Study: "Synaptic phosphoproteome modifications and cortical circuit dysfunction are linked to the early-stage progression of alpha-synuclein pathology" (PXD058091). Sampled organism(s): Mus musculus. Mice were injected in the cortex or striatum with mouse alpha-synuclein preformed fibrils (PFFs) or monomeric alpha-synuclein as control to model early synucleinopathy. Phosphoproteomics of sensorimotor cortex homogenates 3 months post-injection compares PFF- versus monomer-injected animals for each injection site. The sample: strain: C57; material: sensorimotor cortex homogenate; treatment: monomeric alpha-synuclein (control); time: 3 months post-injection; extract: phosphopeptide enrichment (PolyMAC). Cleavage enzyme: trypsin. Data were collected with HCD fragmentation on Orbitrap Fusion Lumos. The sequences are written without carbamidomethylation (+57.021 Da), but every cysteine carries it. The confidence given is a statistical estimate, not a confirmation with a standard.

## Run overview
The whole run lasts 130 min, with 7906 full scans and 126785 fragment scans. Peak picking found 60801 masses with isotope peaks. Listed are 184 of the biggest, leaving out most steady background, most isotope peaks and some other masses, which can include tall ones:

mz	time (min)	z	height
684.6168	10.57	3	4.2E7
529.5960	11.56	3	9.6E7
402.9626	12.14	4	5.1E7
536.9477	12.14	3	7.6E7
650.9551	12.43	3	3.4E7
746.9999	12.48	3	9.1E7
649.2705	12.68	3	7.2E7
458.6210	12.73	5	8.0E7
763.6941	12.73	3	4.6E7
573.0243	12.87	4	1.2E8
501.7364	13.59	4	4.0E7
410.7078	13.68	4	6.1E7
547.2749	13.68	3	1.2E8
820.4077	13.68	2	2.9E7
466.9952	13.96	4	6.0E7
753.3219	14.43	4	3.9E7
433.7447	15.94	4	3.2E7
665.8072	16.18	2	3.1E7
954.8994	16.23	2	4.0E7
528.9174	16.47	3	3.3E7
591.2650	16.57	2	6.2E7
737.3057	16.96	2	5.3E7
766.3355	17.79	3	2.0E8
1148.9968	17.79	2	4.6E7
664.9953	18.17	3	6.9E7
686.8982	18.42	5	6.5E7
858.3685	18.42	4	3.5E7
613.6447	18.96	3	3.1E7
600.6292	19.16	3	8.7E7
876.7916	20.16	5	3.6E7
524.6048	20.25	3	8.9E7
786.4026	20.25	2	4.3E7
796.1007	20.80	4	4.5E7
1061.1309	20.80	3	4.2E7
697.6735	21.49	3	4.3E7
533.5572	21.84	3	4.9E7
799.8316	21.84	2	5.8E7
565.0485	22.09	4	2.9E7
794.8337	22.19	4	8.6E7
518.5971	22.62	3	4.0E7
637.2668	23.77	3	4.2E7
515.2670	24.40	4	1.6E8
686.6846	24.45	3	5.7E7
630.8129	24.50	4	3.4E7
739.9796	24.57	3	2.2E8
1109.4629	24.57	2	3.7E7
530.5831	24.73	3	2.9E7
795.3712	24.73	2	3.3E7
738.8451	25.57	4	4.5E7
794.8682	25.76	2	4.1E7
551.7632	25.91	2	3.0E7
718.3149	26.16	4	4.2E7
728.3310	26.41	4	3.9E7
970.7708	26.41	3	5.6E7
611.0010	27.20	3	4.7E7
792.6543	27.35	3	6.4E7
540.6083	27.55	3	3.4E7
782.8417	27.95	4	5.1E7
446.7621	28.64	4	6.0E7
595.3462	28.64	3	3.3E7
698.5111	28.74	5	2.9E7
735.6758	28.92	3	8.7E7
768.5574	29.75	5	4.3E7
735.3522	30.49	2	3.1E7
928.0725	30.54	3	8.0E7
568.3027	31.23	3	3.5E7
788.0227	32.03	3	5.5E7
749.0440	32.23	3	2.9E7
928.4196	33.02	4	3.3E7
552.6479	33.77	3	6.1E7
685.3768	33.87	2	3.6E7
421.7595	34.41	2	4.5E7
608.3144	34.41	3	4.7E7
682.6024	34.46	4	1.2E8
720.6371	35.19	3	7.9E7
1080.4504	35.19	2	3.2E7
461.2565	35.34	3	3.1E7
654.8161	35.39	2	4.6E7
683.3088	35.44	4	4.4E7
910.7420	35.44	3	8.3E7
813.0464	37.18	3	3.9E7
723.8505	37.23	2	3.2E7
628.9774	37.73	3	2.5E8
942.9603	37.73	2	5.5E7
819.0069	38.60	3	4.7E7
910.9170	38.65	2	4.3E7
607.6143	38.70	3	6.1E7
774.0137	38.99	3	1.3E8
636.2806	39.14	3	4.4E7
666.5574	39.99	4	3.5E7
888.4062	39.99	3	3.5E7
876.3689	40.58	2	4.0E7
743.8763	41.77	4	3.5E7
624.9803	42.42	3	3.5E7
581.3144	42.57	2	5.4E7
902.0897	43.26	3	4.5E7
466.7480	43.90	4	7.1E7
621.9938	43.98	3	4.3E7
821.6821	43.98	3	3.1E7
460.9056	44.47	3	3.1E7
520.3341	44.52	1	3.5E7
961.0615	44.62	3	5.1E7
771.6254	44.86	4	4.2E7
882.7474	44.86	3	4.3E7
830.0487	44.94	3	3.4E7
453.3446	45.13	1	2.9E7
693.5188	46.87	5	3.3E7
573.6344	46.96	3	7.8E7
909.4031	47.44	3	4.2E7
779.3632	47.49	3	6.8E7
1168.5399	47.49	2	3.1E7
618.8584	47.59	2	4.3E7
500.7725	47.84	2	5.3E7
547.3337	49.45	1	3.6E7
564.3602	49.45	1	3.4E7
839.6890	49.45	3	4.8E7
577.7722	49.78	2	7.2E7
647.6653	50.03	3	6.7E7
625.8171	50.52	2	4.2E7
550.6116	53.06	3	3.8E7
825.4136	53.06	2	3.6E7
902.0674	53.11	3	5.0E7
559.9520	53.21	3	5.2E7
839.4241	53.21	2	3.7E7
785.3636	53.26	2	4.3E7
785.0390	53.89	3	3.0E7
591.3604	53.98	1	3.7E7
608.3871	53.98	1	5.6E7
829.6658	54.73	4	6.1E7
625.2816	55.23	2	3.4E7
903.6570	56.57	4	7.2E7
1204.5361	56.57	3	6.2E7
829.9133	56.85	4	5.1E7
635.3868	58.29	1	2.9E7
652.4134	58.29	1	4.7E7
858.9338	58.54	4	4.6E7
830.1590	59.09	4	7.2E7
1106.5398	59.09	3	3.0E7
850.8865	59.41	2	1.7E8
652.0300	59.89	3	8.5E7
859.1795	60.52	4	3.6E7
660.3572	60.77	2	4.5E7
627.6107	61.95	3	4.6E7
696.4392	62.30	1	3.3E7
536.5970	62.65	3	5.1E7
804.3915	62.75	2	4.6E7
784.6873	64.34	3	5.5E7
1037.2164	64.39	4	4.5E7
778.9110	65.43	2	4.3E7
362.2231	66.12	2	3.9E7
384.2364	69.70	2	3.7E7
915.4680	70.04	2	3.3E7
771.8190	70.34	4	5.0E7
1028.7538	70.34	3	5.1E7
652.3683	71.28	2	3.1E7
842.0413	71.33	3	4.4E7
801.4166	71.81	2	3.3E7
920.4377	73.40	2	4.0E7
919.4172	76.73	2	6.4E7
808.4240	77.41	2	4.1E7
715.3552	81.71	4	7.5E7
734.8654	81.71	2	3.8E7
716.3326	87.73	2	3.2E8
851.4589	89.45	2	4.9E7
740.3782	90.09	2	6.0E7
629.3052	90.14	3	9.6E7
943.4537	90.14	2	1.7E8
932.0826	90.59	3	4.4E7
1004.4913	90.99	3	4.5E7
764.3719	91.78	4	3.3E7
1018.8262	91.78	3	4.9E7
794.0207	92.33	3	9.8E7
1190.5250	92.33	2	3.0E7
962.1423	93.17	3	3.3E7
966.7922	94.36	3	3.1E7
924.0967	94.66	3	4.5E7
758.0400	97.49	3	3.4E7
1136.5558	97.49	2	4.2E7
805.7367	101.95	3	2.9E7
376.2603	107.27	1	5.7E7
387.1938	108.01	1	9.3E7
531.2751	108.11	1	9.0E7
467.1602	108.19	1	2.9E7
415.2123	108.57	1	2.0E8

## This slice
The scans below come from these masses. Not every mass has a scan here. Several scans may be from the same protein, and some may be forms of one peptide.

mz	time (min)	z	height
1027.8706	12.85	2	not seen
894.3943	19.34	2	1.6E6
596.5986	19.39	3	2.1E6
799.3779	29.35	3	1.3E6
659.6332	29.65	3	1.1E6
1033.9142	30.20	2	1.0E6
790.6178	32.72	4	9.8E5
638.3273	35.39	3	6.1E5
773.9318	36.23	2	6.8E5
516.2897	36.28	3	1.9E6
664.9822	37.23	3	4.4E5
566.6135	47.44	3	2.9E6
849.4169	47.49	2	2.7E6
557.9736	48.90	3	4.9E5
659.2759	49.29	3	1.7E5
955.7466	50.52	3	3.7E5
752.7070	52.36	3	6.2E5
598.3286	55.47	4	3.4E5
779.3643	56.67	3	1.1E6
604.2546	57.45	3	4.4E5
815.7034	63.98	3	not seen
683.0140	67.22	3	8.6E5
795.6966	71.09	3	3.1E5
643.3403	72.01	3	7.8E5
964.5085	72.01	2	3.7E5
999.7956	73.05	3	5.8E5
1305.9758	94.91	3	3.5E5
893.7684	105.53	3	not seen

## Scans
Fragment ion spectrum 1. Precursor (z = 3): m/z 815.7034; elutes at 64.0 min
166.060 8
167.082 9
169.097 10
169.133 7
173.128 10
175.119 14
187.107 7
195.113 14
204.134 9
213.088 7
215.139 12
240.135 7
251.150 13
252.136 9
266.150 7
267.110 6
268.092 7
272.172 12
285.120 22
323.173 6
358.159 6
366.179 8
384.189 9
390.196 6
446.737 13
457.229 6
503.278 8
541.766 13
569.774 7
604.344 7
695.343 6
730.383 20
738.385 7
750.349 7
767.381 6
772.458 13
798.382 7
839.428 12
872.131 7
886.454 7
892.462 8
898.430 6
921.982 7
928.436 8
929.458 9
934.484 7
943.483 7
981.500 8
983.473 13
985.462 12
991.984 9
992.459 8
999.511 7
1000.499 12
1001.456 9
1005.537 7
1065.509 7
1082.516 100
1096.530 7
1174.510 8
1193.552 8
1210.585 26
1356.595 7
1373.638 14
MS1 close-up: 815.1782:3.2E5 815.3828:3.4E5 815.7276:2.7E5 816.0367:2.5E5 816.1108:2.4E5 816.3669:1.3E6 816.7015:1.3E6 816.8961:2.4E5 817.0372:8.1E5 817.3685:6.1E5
Labelled peaks: 175.119 y1 +R, 604.344 y6, 251.150 b2 +IH, 366.179 b3 +D, 240.135 b4(2+) +L, 892.462 b7 +REQ, 446.737 b7(2+), 1005.537 b8 +L, 503.278 b8(2+), 730.383 y8-98
Peptide call: IHDLREQLMNS(+79.97)SLGS(+79.97)GTASLR
Estimated confidence: tentative, 45%
Next best: IHDLREQLMNSS(+79.97)LGS(+79.97)GTASLR [tentative, 40%]
Localization is not certain.
Source protein: Disks large homolog 4 (Dlg4, Q62108), if the peptide is right

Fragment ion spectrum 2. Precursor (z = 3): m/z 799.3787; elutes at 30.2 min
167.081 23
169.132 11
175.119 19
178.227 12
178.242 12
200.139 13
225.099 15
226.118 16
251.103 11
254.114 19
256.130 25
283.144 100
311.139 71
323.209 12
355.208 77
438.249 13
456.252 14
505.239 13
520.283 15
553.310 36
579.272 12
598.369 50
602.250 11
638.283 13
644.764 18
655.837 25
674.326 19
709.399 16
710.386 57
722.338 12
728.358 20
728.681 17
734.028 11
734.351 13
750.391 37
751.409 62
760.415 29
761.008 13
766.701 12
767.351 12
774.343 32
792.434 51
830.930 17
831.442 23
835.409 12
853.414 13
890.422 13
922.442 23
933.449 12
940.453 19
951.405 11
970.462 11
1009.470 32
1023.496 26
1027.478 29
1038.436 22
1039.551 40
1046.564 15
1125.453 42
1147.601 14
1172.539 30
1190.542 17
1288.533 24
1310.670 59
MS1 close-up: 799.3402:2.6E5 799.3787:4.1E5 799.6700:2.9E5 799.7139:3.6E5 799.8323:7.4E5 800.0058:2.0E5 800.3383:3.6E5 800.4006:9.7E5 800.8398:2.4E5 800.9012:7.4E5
Labelled peaks: 175.119 y1 +R, 598.369 y5, 1039.551 y9, 520.283 y9(2+), 1310.670 y12 +PSS, 655.837 y12(2+), 830.930 y16(2+), 709.399 y6-18, 710.386 y6-17, 355.208 y6-18(2+), 254.114 b3-98, 638.283 b7-98, 579.272 internal PPATDP
Peptide call: SS(+79.97)PPATDPGPVPSSPSQEPPTKR
Estimated confidence: tentative, 55%
Next best: S(+79.97)SPPATDPGPVPSSPSQEPPTKR [speculative, 20%]; SSPPAT(+79.97)DPGPVPSSPSQEPPTKR [speculative, 10%]
Localization is not certain.
Source protein: UBX domain-containing protein 1 (Ubxn1, Q922Y1)

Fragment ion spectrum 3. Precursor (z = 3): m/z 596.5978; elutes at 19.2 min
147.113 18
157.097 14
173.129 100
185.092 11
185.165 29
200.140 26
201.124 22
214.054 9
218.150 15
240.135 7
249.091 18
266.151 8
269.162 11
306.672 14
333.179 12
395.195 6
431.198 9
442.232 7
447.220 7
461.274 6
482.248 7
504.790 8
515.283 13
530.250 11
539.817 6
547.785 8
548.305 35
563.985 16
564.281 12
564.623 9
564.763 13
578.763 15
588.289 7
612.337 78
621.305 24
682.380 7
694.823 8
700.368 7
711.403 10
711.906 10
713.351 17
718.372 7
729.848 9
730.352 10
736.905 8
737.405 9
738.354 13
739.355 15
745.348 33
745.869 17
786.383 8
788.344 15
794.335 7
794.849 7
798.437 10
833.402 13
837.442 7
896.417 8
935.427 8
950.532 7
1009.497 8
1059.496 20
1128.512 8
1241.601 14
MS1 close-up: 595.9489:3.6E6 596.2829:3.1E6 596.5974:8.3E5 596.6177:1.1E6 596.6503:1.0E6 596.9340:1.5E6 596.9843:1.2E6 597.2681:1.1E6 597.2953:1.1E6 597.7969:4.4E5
Labelled peaks: 147.113 y1 +K, 333.179 y3 +GE, 461.274 y4 +K, 718.372 y6 +EQ, 833.402 y7 +D, 1059.496 y9 +PE, 530.250 y9(2+), 794.335 y13(2+), 201.124 b2 +TV, 700.368 y6-18, 1128.512 y10-98, 564.763 y10-98(2+), 1241.601 y11-98, 621.305 y11-98(2+), 694.823 y12-98(2+), 745.348 y13-98(2+), 431.198 b4-18, 173.129 a2
Peptide call: TVTM(+15.99)IS(+79.97)PEDEQKGEK
Estimated confidence: firm, 99%
Source protein: Uncharacterized protein KIAA0513 (Kiaa0513, Q8R0A7)

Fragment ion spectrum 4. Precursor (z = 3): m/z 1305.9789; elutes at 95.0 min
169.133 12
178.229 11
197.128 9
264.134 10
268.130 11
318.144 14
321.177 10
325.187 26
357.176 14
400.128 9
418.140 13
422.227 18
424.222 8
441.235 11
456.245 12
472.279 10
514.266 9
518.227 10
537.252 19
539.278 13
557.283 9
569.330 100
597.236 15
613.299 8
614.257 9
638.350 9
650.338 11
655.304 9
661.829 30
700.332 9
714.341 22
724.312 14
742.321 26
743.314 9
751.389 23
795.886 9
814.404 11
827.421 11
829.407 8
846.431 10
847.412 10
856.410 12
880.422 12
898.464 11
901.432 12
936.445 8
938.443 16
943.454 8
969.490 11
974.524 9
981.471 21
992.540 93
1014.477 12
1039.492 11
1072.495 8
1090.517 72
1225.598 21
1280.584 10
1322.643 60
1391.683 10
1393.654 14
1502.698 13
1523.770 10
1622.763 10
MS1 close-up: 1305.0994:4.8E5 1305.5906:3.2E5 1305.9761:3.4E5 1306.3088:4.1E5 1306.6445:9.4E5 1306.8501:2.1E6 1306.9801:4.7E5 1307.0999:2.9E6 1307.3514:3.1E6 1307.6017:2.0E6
Labelled peaks: 472.279 y4, 569.330 y5 +P, 936.445 y8 +SLS(+79.97), 1090.517 y10 +PG, 418.140 b3 +QCE, 614.257 b5 +PV, 742.321 b6 +Q, 938.443 b8 +PV, 1039.492 b9 +T, 638.350 y6-98, 992.540 y10-98, 537.252 y10-17(2+), 981.471 y19-18(2+), 400.128 b3-18, 597.236 b5-17, 724.312 b6-18, 1622.763 b14-17, 169.133 internal PV-28, 197.128 internal PV, 325.187 internal PVQ, 357.176 internal PSTA, 441.235 internal ETLP, 456.245 internal PSTAV, 518.227 internal TTWE
Peptide call: QCEPVQPVTTWEIASLPSTAVTSETLPGSLS(+79.97)PPVEK
Estimated confidence: good, 85%
Source protein: Disks large homolog 1 (Dlg1, Q811D0)

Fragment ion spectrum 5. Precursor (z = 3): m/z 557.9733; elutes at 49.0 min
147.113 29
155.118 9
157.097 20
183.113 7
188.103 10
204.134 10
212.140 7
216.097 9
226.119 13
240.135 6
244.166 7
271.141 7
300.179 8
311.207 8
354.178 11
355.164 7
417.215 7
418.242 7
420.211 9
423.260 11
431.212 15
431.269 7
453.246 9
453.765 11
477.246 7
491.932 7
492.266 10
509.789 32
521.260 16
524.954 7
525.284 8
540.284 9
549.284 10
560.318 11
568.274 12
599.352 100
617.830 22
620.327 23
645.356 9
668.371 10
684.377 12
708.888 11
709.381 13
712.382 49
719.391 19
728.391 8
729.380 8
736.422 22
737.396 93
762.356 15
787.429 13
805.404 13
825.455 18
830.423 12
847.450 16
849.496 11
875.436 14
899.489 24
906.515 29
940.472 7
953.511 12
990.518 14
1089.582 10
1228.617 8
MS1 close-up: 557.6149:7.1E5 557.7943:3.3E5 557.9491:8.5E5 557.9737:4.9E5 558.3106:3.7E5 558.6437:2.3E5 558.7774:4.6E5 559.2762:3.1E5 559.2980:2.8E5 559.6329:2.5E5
Labelled peaks: 147.113 y1 +K, 204.134 y2 +G, 420.211 y4 +TD, 521.260 y5 +T, 620.327 y6 +V, 719.391 y7 +V, 847.450 y8 +Q, 712.382 b7, 825.455 b8 +I, 953.511 b9 +Q, 830.423 y8-17, 668.371 b13-18(2+), 684.377 a7
Peptide call: RPNSGSLIQVVTTDGK
Estimated confidence: firm, 99%
Source protein: Dihydropteridine reductase (Qdpr, Q8BVI4)

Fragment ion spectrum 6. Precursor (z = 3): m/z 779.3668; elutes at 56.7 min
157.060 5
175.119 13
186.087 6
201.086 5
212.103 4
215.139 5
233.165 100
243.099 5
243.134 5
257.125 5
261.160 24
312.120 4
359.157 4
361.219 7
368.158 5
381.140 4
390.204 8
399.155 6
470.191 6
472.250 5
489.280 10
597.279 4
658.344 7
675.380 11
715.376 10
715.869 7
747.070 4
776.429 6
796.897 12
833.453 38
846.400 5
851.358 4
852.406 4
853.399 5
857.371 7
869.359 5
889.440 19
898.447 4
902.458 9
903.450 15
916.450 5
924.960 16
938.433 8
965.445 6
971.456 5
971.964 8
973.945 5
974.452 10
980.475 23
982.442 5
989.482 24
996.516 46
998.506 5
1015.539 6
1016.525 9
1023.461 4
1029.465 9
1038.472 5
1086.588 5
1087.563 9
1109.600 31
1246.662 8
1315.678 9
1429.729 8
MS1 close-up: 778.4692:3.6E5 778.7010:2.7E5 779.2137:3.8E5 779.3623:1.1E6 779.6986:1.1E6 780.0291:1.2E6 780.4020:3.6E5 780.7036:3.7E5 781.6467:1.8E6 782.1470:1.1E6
Labelled peaks: 175.119 y1 +R, 361.219 y3 +SV, 489.280 y4 +Q, 675.380 y6 +SV, 776.429 y7 +T, 833.453 y8 +G, 996.516 y9 +Y, 1109.600 y10 +L, 1246.662 y11 +H, 938.433 y16(2+), 973.945 y17(2+) +A, 1038.472 y18(2+) +E, 261.160 b2 +FI, 390.204 b3 +E, 472.250 y4-17, 1315.678 y12-98, 1429.729 y13-98, 796.897 y14-98(2+), 889.440 y16-98(2+), 924.960 y17-98(2+), 965.445 y17-17(2+), 989.482 y18-98(2+), 1029.465 y18-18(2+), 233.165 a2, 186.087 internal GQ, 201.086 internal EA, 215.139 internal IE-28, 243.134 internal IE, 257.125 internal AGQ, 974.452 y17(2+) iso1
Peptide call: FIEAGQYNS(+79.97)HLYGTSVQSVR
Estimated confidence: firm, 99%
Source protein: Disks large homolog 4 (Dlg4, Q62108)

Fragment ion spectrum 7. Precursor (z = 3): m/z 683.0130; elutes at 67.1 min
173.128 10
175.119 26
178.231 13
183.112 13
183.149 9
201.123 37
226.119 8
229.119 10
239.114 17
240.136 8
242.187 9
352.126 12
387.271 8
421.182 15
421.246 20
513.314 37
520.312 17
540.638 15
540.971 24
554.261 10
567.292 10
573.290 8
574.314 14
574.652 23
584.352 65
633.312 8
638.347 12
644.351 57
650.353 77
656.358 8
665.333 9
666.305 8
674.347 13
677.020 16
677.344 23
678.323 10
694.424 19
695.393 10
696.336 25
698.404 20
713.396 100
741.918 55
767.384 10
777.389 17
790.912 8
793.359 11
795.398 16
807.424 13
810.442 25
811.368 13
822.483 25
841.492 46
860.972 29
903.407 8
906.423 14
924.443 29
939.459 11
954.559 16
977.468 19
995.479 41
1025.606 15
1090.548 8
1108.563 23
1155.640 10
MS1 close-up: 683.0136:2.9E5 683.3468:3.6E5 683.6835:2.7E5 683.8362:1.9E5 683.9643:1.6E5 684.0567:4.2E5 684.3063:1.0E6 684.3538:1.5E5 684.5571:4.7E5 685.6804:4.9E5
Labelled peaks: 175.119 y1 +R, 387.271 y3 +IV, 811.368 y7, 939.459 y8 +K, 790.912 y15(2+), 573.290 y16(3+) +H, 229.119 b2 +EV, 554.261 b5 +THS, 696.336 b7 +AA, 795.398 b8 +V, 924.443 b9 +E, 995.479 b10 +A, 1108.563 b11 +L, 513.314 y5-98, 584.352 y6-98, 713.396 y7-98, 793.359 y7-18, 841.492 y8-98, 421.246 y8-98(2+), 1025.606 y10-98, 698.404 y14-98(2+), 741.918 y15-98(2+), 810.442 y16-98(2+), 860.972 y17-98(2+), 678.323 b7-18, 777.389 b8-18, 906.423 b9-18, 977.468 b10-18, 1090.548 b11-18, 674.347 b13-18(2+), 201.123 a2, 650.353 parent-98(3+), 239.114 internal TH, 242.187 internal LK
Peptide call: EVTHSAAVEALKEAGS(+79.97)IVR
Estimated confidence: firm, 99%
Source protein: Disks large homolog 4 (Dlg4, Q62108)
Probable second peptide in the scan: VIRPLDQPSSFDATPYIK [z=3] - 520.312 y4, 694.424 b6, 807.424 y7, 822.483 b7

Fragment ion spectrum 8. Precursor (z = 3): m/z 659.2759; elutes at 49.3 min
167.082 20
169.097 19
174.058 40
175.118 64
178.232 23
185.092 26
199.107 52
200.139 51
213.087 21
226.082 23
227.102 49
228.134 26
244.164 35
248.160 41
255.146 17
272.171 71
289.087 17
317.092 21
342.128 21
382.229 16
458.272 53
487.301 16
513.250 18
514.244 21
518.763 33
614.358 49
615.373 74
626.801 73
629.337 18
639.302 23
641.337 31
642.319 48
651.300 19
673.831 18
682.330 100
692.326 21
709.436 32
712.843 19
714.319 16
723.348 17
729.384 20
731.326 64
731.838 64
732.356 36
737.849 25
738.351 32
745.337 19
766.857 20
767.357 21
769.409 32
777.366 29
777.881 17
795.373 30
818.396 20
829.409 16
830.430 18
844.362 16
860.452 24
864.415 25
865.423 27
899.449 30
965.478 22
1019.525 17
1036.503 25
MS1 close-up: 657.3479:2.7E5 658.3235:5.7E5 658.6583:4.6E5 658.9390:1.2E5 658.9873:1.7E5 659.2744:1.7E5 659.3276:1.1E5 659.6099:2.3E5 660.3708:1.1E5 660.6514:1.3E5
Labelled peaks: 175.118 y1 +R, 272.171 y2 +P, 458.272 y4 +SV, 614.358 y6 +GV, 729.384 y7 +D, 830.430 y8 +T, 731.326 y13(2+), 844.362 y15(2+) +PE, 174.058 b1 +(+42.01)-M, 289.087 b2 +D, 255.146 y2-17, 899.449 y9-98, 1036.503 y10-98, 518.763 y10-98(2+), 682.330 y13-98(2+), 795.373 y15-98(2+), 342.128 internal DPE
Peptide call: (+42.01)-MDPEPTEHS(+79.97)TDGVSVPR
Estimated confidence: good, 95%
Source protein: Isoform 2 of Amino acid transporter heavy chain SLC3A2 (Slc3a2, P10852-2)

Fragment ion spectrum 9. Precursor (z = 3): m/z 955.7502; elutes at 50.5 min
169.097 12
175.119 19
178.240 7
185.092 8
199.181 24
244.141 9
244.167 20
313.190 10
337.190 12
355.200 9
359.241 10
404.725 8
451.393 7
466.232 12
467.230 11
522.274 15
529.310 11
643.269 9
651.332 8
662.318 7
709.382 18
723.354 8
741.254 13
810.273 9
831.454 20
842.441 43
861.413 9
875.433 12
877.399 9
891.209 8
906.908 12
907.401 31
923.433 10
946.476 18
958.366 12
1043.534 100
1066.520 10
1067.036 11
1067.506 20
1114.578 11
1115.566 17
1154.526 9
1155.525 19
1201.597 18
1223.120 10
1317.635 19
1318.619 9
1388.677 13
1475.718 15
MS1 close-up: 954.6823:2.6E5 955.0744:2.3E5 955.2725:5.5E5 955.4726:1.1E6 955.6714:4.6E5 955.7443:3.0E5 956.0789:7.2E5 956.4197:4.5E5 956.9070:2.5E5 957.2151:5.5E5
Labelled peaks: 175.119 y1 +R, 359.241 y3 +AL, 831.454 y7, 946.476 y8 +D, 1043.534 y9 +P, 522.274 y9(2+), 1114.578 y10 +A, 1201.597 y11 +S, 244.141 b2 +RS, 741.254 b6, 643.269 b6-98, 810.273 b7-18
Peptide call: RSS(+79.97)SNESFSSNQSADSAPDEETLALR
Estimated confidence: tentative, 40%
Next best: RSSS(+79.97)NESFSSNQSADSAPDEETLALR [speculative, 35%]; RS(+79.97)SSNESFSSNQSADSAPDEETLALR [speculative, 10%]
Localization is not certain.
Source protein: Uncharacterized protein KIAA0513 (Kiaa0513, Q8R0A7)

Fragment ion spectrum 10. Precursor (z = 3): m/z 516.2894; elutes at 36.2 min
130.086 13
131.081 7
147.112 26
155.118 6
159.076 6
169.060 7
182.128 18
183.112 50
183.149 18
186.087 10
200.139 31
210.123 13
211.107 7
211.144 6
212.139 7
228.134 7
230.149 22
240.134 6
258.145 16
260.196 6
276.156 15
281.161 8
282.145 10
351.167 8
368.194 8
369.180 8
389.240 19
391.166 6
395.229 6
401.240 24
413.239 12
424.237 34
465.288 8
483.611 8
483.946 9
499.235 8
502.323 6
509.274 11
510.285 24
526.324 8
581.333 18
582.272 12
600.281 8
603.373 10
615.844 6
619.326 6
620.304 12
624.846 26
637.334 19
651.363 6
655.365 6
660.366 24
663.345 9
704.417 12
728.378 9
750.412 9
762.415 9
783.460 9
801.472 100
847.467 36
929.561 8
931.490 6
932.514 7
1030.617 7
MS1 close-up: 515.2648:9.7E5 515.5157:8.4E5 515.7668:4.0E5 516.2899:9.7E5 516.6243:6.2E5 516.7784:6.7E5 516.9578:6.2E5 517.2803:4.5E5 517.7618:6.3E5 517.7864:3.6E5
Labelled peaks: 147.112 y1 +K, 276.156 y2 +E, 389.240 y3 +I, 502.323 y4 +I, 603.373 y5 +T, 704.417 y6 +T, 801.472 y7 +P, 401.240 y7(2+), 929.561 y8 +K, 465.288 y8(2+), 1030.617 y9 +T, 581.333 y10(2+) +M, 624.846 y11(2+) +S, 660.366 y12(2+) +A, 228.134 b2 +QV, 130.086 y1-17, 258.145 y2-18, 783.460 y7-18, 615.844 y11-18(2+), 651.363 y12-18(2+), 210.123 b2-18, 211.107 b2-17, 281.161 b3-18, 282.145 b3-17, 368.194 b4-18, 369.180 b4-17, 499.235 b5-18, 600.281 b6-18, 728.378 b7-18, 200.139 a2, 510.285 parent-18(3+), 131.081 internal AS-28, 159.076 internal AS, 212.139 internal TK-18, 230.149 internal TK, 391.166 internal ASMT, 413.239 internal PTTI, 526.324 internal PTTII, 655.365 internal PTTIIE
Peptide call: QVASMTKPTTIIEK
Estimated confidence: firm, 99%
Source protein: Fatty acid-binding protein, heart (Fabp3, P11404)

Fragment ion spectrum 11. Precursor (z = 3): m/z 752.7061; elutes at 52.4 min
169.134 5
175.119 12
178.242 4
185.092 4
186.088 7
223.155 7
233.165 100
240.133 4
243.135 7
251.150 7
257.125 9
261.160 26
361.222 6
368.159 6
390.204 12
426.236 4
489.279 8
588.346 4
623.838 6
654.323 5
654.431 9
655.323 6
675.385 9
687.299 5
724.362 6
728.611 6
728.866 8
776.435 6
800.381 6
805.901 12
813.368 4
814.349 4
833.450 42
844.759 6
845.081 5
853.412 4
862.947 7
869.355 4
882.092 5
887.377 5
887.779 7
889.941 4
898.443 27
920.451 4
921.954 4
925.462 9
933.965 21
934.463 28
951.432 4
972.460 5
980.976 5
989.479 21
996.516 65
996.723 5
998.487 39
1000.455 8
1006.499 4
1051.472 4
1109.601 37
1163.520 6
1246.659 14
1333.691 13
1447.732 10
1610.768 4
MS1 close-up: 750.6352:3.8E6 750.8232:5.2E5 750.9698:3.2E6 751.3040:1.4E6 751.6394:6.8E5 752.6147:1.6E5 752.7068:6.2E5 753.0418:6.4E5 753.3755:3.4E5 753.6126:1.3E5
Against scan 6, this peptide measures about 79.98 Da lighter. Shared peaks include that scan's y3, y4, y6, y7, y8, y9, y10 and y11. Moved by the same mass, divided by the ion's charge: scan 6's y16(2+) to 898.443, y17(2+) to 933.965, y18(2+) to 998.487.
Labelled peaks: 175.119 y1 +R, 361.222 y3 +SV, 489.279 y4 +Q, 588.346 y5 +V, 675.385 y6 +S, 776.435 y7 +T, 833.450 y8 +G, 996.516 y9 +Y, 1109.601 y10 +L, 1246.659 y11 +H, 623.838 y11(2+), 1333.691 y12 +S, 1447.732 y13 +N, 724.362 y13(2+), 805.901 y14(2+) +Y, 898.443 y16(2+) +GQ, 933.965 y17(2+) +A, 998.487 y18(2+) +E, 261.160 b2 +FI, 390.204 b3 +E, 889.941 y16-17(2+), 925.462 y17-17(2+), 989.479 y18-18(2+), 233.165 a2, 186.088 internal GQ, 223.155 internal HL-28, 243.135 internal IE, 251.150 internal HL, 257.125 internal AGQ, 934.463 y17(2+) iso1
Peptide call: FIEAGQYNSHLYGTSVQSVR
Estimated confidence: firm, 99%
Source protein: Disks large homolog 4 (Dlg4, Q62108)

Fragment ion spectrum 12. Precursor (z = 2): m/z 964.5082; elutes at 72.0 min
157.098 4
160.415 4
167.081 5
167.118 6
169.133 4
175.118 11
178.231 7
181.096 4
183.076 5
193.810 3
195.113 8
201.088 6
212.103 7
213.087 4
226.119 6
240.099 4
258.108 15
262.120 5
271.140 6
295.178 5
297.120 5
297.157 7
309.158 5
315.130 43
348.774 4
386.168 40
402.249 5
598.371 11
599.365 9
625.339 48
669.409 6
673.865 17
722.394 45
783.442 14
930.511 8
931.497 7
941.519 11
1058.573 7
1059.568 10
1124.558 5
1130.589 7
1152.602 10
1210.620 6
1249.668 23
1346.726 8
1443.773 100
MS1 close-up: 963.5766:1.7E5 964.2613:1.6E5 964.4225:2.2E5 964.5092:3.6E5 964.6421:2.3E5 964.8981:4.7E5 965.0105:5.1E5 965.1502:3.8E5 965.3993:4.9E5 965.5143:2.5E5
Labelled peaks: 175.118 y1 +R, 941.519 y9, 1249.668 y12 +PPN, 625.339 y12(2+), 1346.726 y13 +P, 673.865 y13(2+), 1443.773 y14 +P, 722.394 y14(2+), 201.088 b2 +(+42.01)-SA, 258.108 b3 +G, 315.130 b4 +G, 386.168 b5 +A, 183.076 b2-18, 240.099 b3-18, 297.120 b4-18, 167.118 internal PP-28, 195.113 internal PP, 212.103 internal PN, 309.158 internal PPN
Peptide call: (+42.01)-SAGGAVPPPPNPAVSFPAPR
Estimated confidence: firm, 99%
Source protein: Protein MAL2 (Mal2, Q8BI08)

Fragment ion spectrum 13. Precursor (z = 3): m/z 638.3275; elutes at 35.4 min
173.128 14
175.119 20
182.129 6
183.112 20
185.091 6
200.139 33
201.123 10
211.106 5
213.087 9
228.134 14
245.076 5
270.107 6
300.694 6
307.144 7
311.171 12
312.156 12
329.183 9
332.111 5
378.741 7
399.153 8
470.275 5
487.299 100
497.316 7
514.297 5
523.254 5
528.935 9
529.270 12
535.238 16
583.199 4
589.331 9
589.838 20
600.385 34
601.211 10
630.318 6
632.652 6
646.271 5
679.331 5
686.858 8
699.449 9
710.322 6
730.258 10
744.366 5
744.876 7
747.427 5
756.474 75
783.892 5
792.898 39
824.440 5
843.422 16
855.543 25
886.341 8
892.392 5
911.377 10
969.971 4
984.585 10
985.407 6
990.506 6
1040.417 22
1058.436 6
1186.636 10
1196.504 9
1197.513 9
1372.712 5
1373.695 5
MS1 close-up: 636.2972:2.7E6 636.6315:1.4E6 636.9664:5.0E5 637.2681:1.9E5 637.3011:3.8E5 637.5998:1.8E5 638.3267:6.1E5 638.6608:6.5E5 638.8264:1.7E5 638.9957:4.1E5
Labelled peaks: 175.119 y1 +R, 487.299 y4 +PSK, 600.385 y5 +I, 300.694 y5(2+), 699.449 y6 +V, 756.474 y7 +G, 378.741 y7(2+), 855.543 y8 +V, 984.585 y9 +E, 1186.636 y11 +SD, 1372.712 y13 +GE, 686.858 y13(2+), 744.366 y14(2+) +D, 792.898 y15(2+) +P, 528.935 y15(3+), 843.422 y16(2+) +T, 228.134 b2 +QV, 329.183 b3 +T, 1058.436 b10, 470.275 y4-17, 783.892 y15-18(2+), 211.106 b2-17, 311.171 b3-18, 312.156 b3-17, 523.254 b5-18, 911.377 b9-18, 1040.417 b10-18, 1196.504 b12-18, 200.139 a2, 632.652 parent-17(3+), 173.128 internal VT-28, 183.112 internal VT-18, 185.091 internal PS, 201.123 internal VT, 213.087 internal PD, 245.076 internal DE, 270.107 internal PDG, 332.111 internal ESD, 399.153 internal PDGE, 601.211 internal PDGESD, 529.270 y15(3+) iso1, 1197.513 b12-18 iso1
Peptide call: QVTPDGESDEVGVIPSKR
Estimated confidence: firm, 99%
Source protein: Disks large homolog 1 (Dlg1, Q811D0)

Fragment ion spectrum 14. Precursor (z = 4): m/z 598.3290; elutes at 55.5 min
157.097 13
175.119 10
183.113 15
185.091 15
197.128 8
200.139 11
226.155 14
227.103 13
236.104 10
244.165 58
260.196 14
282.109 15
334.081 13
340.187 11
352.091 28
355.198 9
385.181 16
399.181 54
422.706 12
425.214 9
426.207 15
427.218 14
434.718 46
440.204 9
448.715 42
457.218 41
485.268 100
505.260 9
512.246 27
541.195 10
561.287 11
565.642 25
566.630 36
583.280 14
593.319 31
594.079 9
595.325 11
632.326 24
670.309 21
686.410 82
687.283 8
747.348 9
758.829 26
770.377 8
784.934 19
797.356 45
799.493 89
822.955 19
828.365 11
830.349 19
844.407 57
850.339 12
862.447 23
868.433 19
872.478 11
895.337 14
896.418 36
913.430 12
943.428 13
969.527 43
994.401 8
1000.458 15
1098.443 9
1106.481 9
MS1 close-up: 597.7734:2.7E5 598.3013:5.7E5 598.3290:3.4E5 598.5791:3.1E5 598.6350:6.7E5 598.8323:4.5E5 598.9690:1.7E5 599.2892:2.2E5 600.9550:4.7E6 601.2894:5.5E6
Labelled peaks: none
Peptide call: no confident match

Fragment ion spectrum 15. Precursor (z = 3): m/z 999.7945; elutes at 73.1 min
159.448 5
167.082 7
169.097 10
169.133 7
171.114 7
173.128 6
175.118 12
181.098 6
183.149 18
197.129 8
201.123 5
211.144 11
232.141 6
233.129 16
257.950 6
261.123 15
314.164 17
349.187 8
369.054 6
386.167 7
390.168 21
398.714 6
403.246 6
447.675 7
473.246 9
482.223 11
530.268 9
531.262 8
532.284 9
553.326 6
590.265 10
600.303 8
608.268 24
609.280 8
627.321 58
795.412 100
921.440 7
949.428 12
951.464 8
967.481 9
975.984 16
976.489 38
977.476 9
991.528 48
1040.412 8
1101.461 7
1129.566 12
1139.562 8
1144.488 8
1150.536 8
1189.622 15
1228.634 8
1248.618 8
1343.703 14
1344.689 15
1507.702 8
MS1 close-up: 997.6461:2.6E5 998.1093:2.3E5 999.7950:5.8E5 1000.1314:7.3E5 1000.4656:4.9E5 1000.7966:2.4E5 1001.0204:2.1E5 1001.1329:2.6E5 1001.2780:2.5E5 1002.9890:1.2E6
Labelled peaks: 175.118 y1 +R, 232.141 y2 +G, 473.246 y5 +PGS, 530.268 y6 +G, 627.321 y7 +P, 314.164 y7(2+), 795.412 y9 +PA, 991.528 y11 +PV, 1189.622 y13 +PT, 1343.703 y15 +PG, 949.428 b8, 1228.634 y14-18, 975.984 y22-98(2+), 921.440 a8, 169.097 internal PA, 169.133 internal PV-28, 183.149 internal PL-28, 197.129 internal PV, 211.144 internal PL, 233.129 internal YP-28, 261.123 internal YP, 390.168 internal PYE, 482.223 internal PPATD, 600.303 internal PLPYE
Peptide call: EGYPLPYEPPATDGS(+79.97)PGPTPVPAPGPGSGR
Estimated confidence: fair, 80%
Next best: EGYPLPYEPPAT(+79.97)DGSPGPTPVPAPGPGSGR [speculative, 10%]
Localization is not certain.
Source protein: Disks large-associated protein 3 (Dlgap3, Q6PFD5)

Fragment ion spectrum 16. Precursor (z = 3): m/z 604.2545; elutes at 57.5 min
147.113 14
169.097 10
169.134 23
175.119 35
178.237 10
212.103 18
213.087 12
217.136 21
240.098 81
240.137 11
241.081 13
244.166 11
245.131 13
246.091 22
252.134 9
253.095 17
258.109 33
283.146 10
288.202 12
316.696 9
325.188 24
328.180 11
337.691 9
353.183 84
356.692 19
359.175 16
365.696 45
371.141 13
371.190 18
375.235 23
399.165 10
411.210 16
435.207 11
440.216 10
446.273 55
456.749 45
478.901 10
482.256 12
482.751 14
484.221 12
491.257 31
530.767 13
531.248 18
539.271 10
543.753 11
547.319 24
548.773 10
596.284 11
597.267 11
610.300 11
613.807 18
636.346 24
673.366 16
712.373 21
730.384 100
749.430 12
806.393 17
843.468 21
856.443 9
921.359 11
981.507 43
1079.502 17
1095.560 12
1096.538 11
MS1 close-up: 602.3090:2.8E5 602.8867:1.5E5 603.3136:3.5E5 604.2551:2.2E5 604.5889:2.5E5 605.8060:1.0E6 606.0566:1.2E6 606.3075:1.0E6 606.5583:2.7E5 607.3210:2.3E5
Labelled peaks: 175.119 y1 +R, 288.202 y2 +L, 375.235 y3 +S, 446.273 y4 +A, 547.319 y5 +T, 258.109 b2 +EQ, 371.190 b3 +L, 673.366 y7-98, 730.384 y8-98, 365.696 y8-98(2+), 843.468 y9-98, 240.098 b2-18, 241.081 b2-17, 353.183 b3-18, 484.221 b4-18, 217.136 internal LM-28, 245.131 internal LM, 246.091 internal MN, 359.175 internal LMN
Peptide call: EQLMNSS(+79.97)LGS(+79.97)GTASLR
Estimated confidence: tentative, 60%
Next best: EQLMNS(+79.97)SLGS(+79.97)GTASLR [tentative, 40%]
Localization is not certain.
Source protein: Disks large homolog 4 (Dlg4, Q62108)

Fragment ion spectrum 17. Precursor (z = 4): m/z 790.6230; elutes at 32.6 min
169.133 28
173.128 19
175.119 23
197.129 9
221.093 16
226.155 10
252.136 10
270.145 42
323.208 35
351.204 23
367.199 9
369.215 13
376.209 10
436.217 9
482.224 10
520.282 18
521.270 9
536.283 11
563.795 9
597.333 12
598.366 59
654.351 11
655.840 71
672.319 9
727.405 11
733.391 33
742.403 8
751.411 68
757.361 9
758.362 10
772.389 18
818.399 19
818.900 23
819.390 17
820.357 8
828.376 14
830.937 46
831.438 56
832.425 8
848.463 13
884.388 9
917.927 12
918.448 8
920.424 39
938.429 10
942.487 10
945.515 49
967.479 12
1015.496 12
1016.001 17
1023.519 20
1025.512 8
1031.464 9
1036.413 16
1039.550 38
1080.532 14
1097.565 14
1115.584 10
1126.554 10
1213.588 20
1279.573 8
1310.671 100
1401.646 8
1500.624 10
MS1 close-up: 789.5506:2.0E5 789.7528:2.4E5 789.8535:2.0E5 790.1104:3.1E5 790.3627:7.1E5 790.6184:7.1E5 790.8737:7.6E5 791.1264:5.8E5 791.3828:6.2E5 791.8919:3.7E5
Labelled peaks: 175.119 y1 +R, 598.366 y5, 727.405 y6 +E, 942.487 y8 +SQ, 1039.550 y9 +P, 520.282 y9(2+), 563.795 y10(2+) +S, 1310.671 y12 +PS, 655.840 y12(2+), 830.937 y16(2+), 221.093 b2 +YG, 920.424 b10-98, 1401.646 b15-98, 252.136 internal PGP, 270.145 internal PAT, 351.204 internal PGPV, 367.199 internal PPAT, 482.224 internal PPATD, 831.438 y16(2+) iso1
Peptide call: YGGSVGSRSS(+79.97)PPATDPGPVPSSPSQEPPTKR
Estimated confidence: tentative, 40%
Next best: YGGS(+79.97)VGSRSSPPATDPGPVPSSPSQEPPTKR [speculative, 15%]; YGGSVGSRSSPPAT(+79.97)DPGPVPSSPSQEPPTKR [speculative, 15%]; YGGSVGSRS(+79.97)SPPATDPGPVPSSPSQEPPTKR [speculative, 10%]
Localization is not certain.
Source protein: UBX domain-containing protein 1 (Ubxn1, Q922Y1), if the peptide is right

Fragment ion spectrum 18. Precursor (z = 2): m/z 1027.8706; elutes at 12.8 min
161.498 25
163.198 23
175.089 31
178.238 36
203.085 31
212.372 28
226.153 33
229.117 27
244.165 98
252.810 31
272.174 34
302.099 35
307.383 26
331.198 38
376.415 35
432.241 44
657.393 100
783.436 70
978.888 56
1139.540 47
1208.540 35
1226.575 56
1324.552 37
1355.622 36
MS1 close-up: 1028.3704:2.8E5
Labelled peaks: 244.165 y2 +PK, 331.198 y3 +S, 432.241 y4 +T, 657.393 y6 +PK, 203.085 b2 +AM, 226.153 y2-18, 783.436 y8-98, 1324.552 y13-98, 175.089 a2, 978.888 parent-98(2+), 302.099 internal GDE
Peptide call: AMGDEESGDS(+79.97)DGS(+79.97)PKTSPK
Estimated confidence: fair, 75%
Next best: AMGDEES(+79.97)GDSDGS(+79.97)PKTSPK [speculative, 15%]
Localization is not certain.
Source protein: Disks large-associated protein 3 (Dlgap3, Q6PFD5)

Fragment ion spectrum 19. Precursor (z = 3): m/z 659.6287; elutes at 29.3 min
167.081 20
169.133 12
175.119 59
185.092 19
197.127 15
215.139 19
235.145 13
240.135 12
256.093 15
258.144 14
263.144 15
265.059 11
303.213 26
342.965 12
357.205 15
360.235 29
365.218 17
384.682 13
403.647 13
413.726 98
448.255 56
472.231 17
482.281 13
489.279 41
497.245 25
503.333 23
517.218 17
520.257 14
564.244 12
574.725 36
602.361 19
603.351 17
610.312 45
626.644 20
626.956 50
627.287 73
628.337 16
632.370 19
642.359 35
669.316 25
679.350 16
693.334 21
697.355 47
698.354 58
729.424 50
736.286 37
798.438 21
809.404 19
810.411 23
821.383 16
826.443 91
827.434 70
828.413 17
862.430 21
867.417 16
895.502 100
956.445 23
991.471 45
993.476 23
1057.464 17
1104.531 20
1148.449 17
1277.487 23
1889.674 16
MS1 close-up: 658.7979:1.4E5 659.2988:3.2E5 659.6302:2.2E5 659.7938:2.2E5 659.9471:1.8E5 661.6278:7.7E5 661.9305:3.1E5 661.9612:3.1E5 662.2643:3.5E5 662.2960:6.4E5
Labelled peaks: none
Peptide call: no reliable match

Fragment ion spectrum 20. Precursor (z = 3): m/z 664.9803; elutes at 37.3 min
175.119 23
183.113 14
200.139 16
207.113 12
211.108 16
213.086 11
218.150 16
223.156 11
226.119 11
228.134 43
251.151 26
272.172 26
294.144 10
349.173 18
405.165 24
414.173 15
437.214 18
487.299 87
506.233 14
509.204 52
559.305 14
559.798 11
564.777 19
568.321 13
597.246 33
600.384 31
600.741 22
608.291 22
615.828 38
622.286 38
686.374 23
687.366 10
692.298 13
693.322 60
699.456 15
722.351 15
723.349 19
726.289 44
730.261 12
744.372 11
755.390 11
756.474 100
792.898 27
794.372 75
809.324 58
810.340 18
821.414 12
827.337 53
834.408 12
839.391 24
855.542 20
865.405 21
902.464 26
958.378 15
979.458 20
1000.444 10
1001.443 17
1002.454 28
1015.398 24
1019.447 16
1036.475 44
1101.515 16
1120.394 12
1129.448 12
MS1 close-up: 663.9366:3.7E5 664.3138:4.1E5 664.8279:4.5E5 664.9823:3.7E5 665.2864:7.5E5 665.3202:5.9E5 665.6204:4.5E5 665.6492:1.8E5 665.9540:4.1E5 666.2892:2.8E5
Against scan 13, this peptide measures about 79.96 Da heavier. Shared peaks include that scan's y1, y4, y5, y6, y7, y8, y14(2+) and y15(2+).
Labelled peaks: 175.119 y1 +R, 487.299 y4 +PSK, 600.384 y5 +I, 699.456 y6 +V, 756.474 y7 +G, 855.542 y8 +V, 744.372 y14(2+), 792.898 y15(2+) +P, 228.134 b2 +QV, 211.108 b2-17, 1120.394 b10-18, 200.139 a2
Peptide call: QVT(+79.97)PDGESDEVGVIPSKR
Estimated confidence: firm, 99%
Source protein: Disks large homolog 1 (Dlg1, Q811D0)
Probable second peptide in the scan: HLDACETMGNATAICSDK [z=3] - 251.151 b2, 349.173 y3, 437.214 b4, 509.204 y4, 597.246 b5, 622.286 y5, 693.322 y6, 726.289 b6, 794.372 y7, 827.337 b7, 865.405 y8, 958.378 b8, 979.458 y9, 1015.398 b9, 1036.475 y10, 1129.448 b10

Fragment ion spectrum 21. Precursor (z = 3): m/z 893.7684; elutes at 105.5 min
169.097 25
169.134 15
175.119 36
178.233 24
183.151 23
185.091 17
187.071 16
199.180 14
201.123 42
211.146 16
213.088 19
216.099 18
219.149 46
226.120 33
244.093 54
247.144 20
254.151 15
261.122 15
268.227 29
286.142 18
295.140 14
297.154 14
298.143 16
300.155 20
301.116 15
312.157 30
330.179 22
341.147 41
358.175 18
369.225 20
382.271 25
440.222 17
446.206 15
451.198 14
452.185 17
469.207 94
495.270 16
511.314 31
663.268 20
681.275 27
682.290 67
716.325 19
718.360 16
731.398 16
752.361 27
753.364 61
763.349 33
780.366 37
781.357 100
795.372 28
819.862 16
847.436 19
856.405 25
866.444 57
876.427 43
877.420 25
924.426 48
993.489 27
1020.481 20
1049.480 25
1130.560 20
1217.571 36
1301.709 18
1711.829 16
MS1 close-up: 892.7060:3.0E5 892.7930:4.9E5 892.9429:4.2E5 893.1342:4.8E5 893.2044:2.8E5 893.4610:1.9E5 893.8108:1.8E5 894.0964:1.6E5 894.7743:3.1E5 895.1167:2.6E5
Labelled peaks: 175.119 y1 +R, 731.398 y6, 993.489 y8 +FD, 1130.560 y9 +H, 924.426 y15(2+), 1049.480 y17(2+) +SY, 268.227 b1 +(+210.20)-G, 382.271 b2 +N, 511.314 b3 +E
Peptide call: (+210.20)-GNEASYPLEMCSHFDADEIKR
Estimated confidence: good, 85%
Source protein: Calcineurin subunit B type 1 (Ppp3r1, Q63810)

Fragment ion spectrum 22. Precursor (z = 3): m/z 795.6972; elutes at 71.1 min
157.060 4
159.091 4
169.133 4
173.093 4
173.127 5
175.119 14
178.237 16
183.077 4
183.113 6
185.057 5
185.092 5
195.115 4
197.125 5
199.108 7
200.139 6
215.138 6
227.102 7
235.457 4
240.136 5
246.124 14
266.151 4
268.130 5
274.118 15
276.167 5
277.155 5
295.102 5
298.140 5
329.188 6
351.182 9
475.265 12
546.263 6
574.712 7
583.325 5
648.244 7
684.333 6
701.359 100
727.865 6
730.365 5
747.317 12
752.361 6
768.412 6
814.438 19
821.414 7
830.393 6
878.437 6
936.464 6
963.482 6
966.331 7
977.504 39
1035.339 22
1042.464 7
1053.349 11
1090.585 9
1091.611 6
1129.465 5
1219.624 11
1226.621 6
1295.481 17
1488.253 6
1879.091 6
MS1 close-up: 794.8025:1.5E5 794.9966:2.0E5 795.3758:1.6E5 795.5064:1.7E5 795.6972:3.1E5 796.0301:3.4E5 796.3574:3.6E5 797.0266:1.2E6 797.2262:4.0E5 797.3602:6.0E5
Labelled peaks: 175.119 y1 +R, 276.167 y2 +T, 475.265 y4 +AQ, 701.359 y6 +PE, 351.182 y6(2+), 814.438 y7 +I, 977.504 y8 +Y, 1090.585 y9 +I, 1219.624 y10 +E, 966.331 b9, 1053.349 b10 +S, 1295.481 b12 +IE, 648.244 b12(2+), 684.333 y6-17, 1035.339 b10-18, 574.712 b11-18(2+), 173.093 internal AT, 199.108 internal PE-28, 227.102 internal PE, 277.155 internal IY, 298.140 internal PEA
Peptide call: HS(+79.97)SATESADSIEIYIPEAQTR
Estimated confidence: speculative, 35%
Next best: HSSATES(+79.97)ADSIEIYIPEAQTR [speculative, 25%]; HSS(+79.97)ATESADSIEIYIPEAQTR [speculative, 20%]; HSSAT(+79.97)ESADSIEIYIPEAQTR [speculative, 15%]
Localization is not certain.
Source protein: Disks large-associated protein 3 (Dlgap3, Q6PFD5)

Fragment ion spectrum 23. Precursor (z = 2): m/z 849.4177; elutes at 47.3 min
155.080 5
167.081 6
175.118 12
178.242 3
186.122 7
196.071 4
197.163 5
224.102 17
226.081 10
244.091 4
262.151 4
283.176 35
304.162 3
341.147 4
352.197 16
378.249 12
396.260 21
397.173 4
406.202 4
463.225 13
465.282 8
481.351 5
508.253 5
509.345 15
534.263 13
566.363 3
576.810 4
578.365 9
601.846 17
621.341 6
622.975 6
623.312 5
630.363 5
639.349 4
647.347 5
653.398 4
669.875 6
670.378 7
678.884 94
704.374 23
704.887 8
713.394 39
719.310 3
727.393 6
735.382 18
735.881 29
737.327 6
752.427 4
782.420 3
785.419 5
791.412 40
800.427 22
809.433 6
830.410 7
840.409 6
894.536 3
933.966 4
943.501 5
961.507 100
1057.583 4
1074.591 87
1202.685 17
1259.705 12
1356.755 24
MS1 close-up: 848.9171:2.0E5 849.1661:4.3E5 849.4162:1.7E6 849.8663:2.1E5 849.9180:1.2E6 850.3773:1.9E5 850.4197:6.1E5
Labelled peaks: 175.118 y1 +R, 262.151 y2 +S, 406.202 y4 +GS, 463.225 y5 +G, 534.263 y6 +A, 647.347 y7 +L, 704.374 y8 +G, 961.507 y11 +LGS, 1074.591 y12 +L, 1202.685 y13 +K, 601.846 y13(2+), 1259.705 y14 +G, 630.363 y14(2+), 1356.755 y15 +P, 678.884 y15(2+), 737.327 b7, 830.410 y10-18, 943.501 y11-18, 669.875 y15-18(2+), 670.378 y15-17(2+), 713.394 y16-98(2+), 244.091 b3-98, 341.147 b4-98, 639.349 b7-98, 719.310 b7-18, 752.427 b8-98, 800.427 parent-98(2+), 840.409 parent-18(2+), 155.080 internal PG, 186.122 internal GK, 283.176 internal PGK, 396.260 internal PGKL, 509.345 internal PGKLL, 566.363 internal PGKLLG
Peptide call: SSS(+79.97)PGKLLGSGLAGGSSR
Estimated confidence: good, 90%
Source protein: CLIP-associating protein 1 (Clasp1, Q80TV8)

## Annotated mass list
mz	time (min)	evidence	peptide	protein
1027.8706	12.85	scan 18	AMGDEESGDS(+79.97)DGS(+79.97)PKTSPK (site uncertain)	Dlgap3
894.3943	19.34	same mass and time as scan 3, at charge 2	TVTM(+15.99)IS(+79.97)PEDEQKGEK	Kiaa0513
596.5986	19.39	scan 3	TVTM(+15.99)IS(+79.97)PEDEQKGEK	Kiaa0513
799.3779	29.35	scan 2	SS(+79.97)PPATDPGPVPSSPSQEPPTKR (site uncertain)	Ubxn1
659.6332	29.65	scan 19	unknown	-
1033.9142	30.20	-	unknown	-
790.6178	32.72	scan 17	YGGSVGSRSS(+79.97)PPATDPGPVPSSPSQEPPTKR (only a guess)	Ubxn1, if the peptide is right
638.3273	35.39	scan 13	QVTPDGESDEVGVIPSKR	Dlg1
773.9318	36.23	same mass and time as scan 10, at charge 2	QVASMTKPTTIIEK	Fabp3
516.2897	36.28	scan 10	QVASMTKPTTIIEK	Fabp3
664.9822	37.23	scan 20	QVT(+79.97)PDGESDEVGVIPSKR	Dlg1
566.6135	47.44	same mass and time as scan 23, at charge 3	SSS(+79.97)PGKLLGSGLAGGSSR	Clasp1
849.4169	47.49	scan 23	SSS(+79.97)PGKLLGSGLAGGSSR	Clasp1
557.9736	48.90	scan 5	RPNSGSLIQVVTTDGK	Qdpr
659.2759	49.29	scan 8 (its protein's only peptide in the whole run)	(+42.01)-MDPEPTEHS(+79.97)TDGVSVPR	Slc3a2 (rests on one peptide)
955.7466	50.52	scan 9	RSS(+79.97)SNESFSSNQSADSAPDEETLALR (site uncertain)	Kiaa0513
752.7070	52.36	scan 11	FIEAGQYNSHLYGTSVQSVR	Dlg4
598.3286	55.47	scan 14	unknown	-
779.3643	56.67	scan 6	FIEAGQYNS(+79.97)HLYGTSVQSVR	Dlg4
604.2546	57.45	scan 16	EQLMNSS(+79.97)LGS(+79.97)GTASLR (site uncertain)	Dlg4
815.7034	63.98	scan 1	IHDLREQLMNS(+79.97)SLGS(+79.97)GTASLR (only a guess)	Dlg4, if the peptide is right
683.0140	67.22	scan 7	EVTHSAAVEALKEAGS(+79.97)IVR	Dlg4
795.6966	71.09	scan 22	HS(+79.97)SATESADSIEIYIPEAQTR (site uncertain)	Dlgap3
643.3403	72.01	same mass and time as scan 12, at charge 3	(+42.01)-SAGGAVPPPPNPAVSFPAPR	Mal2
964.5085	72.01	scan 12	(+42.01)-SAGGAVPPPPNPAVSFPAPR	Mal2
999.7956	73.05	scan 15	EGYPLPYEPPATDGS(+79.97)PGPTPVPAPGPGSGR (site uncertain)	Dlgap3
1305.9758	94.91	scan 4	QCEPVQPVTTWEIASLPSTAVTSETLPGSLS(+79.97)PPVEK	Dlg1
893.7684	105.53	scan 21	(+210.20)-GNEASYPLEMCSHFDADEIKR	Ppp3r1

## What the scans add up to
- Scans 3 and 9: 2 peptides of Uncharacterized protein KIAA0513 (Kiaa0513, Q8R0A7). These scans cover residues 71-96 and 270-284 of its 407 residues.
- Scans 4, 13 and 20: 2 peptides of Disks large homolog 1 (Dlg1, Q811D0). These scans cover residues 72-107 and 628-645 of its 905 residues.
- Scans 6, 7, 11 and 16: 3 peptides of Disks large homolog 4 (Dlg4, Q62108). These scans cover residues 127-145, 409-424 and 598-617 of its 724 residues. Scan 1 may belong here too.
- Scans 15, 18 and 22: 3 peptides of Disks large-associated protein 3 (Dlgap3, Q6PFD5). These scans cover residues 398-416, 739-768 and 956-976 of its 977 residues.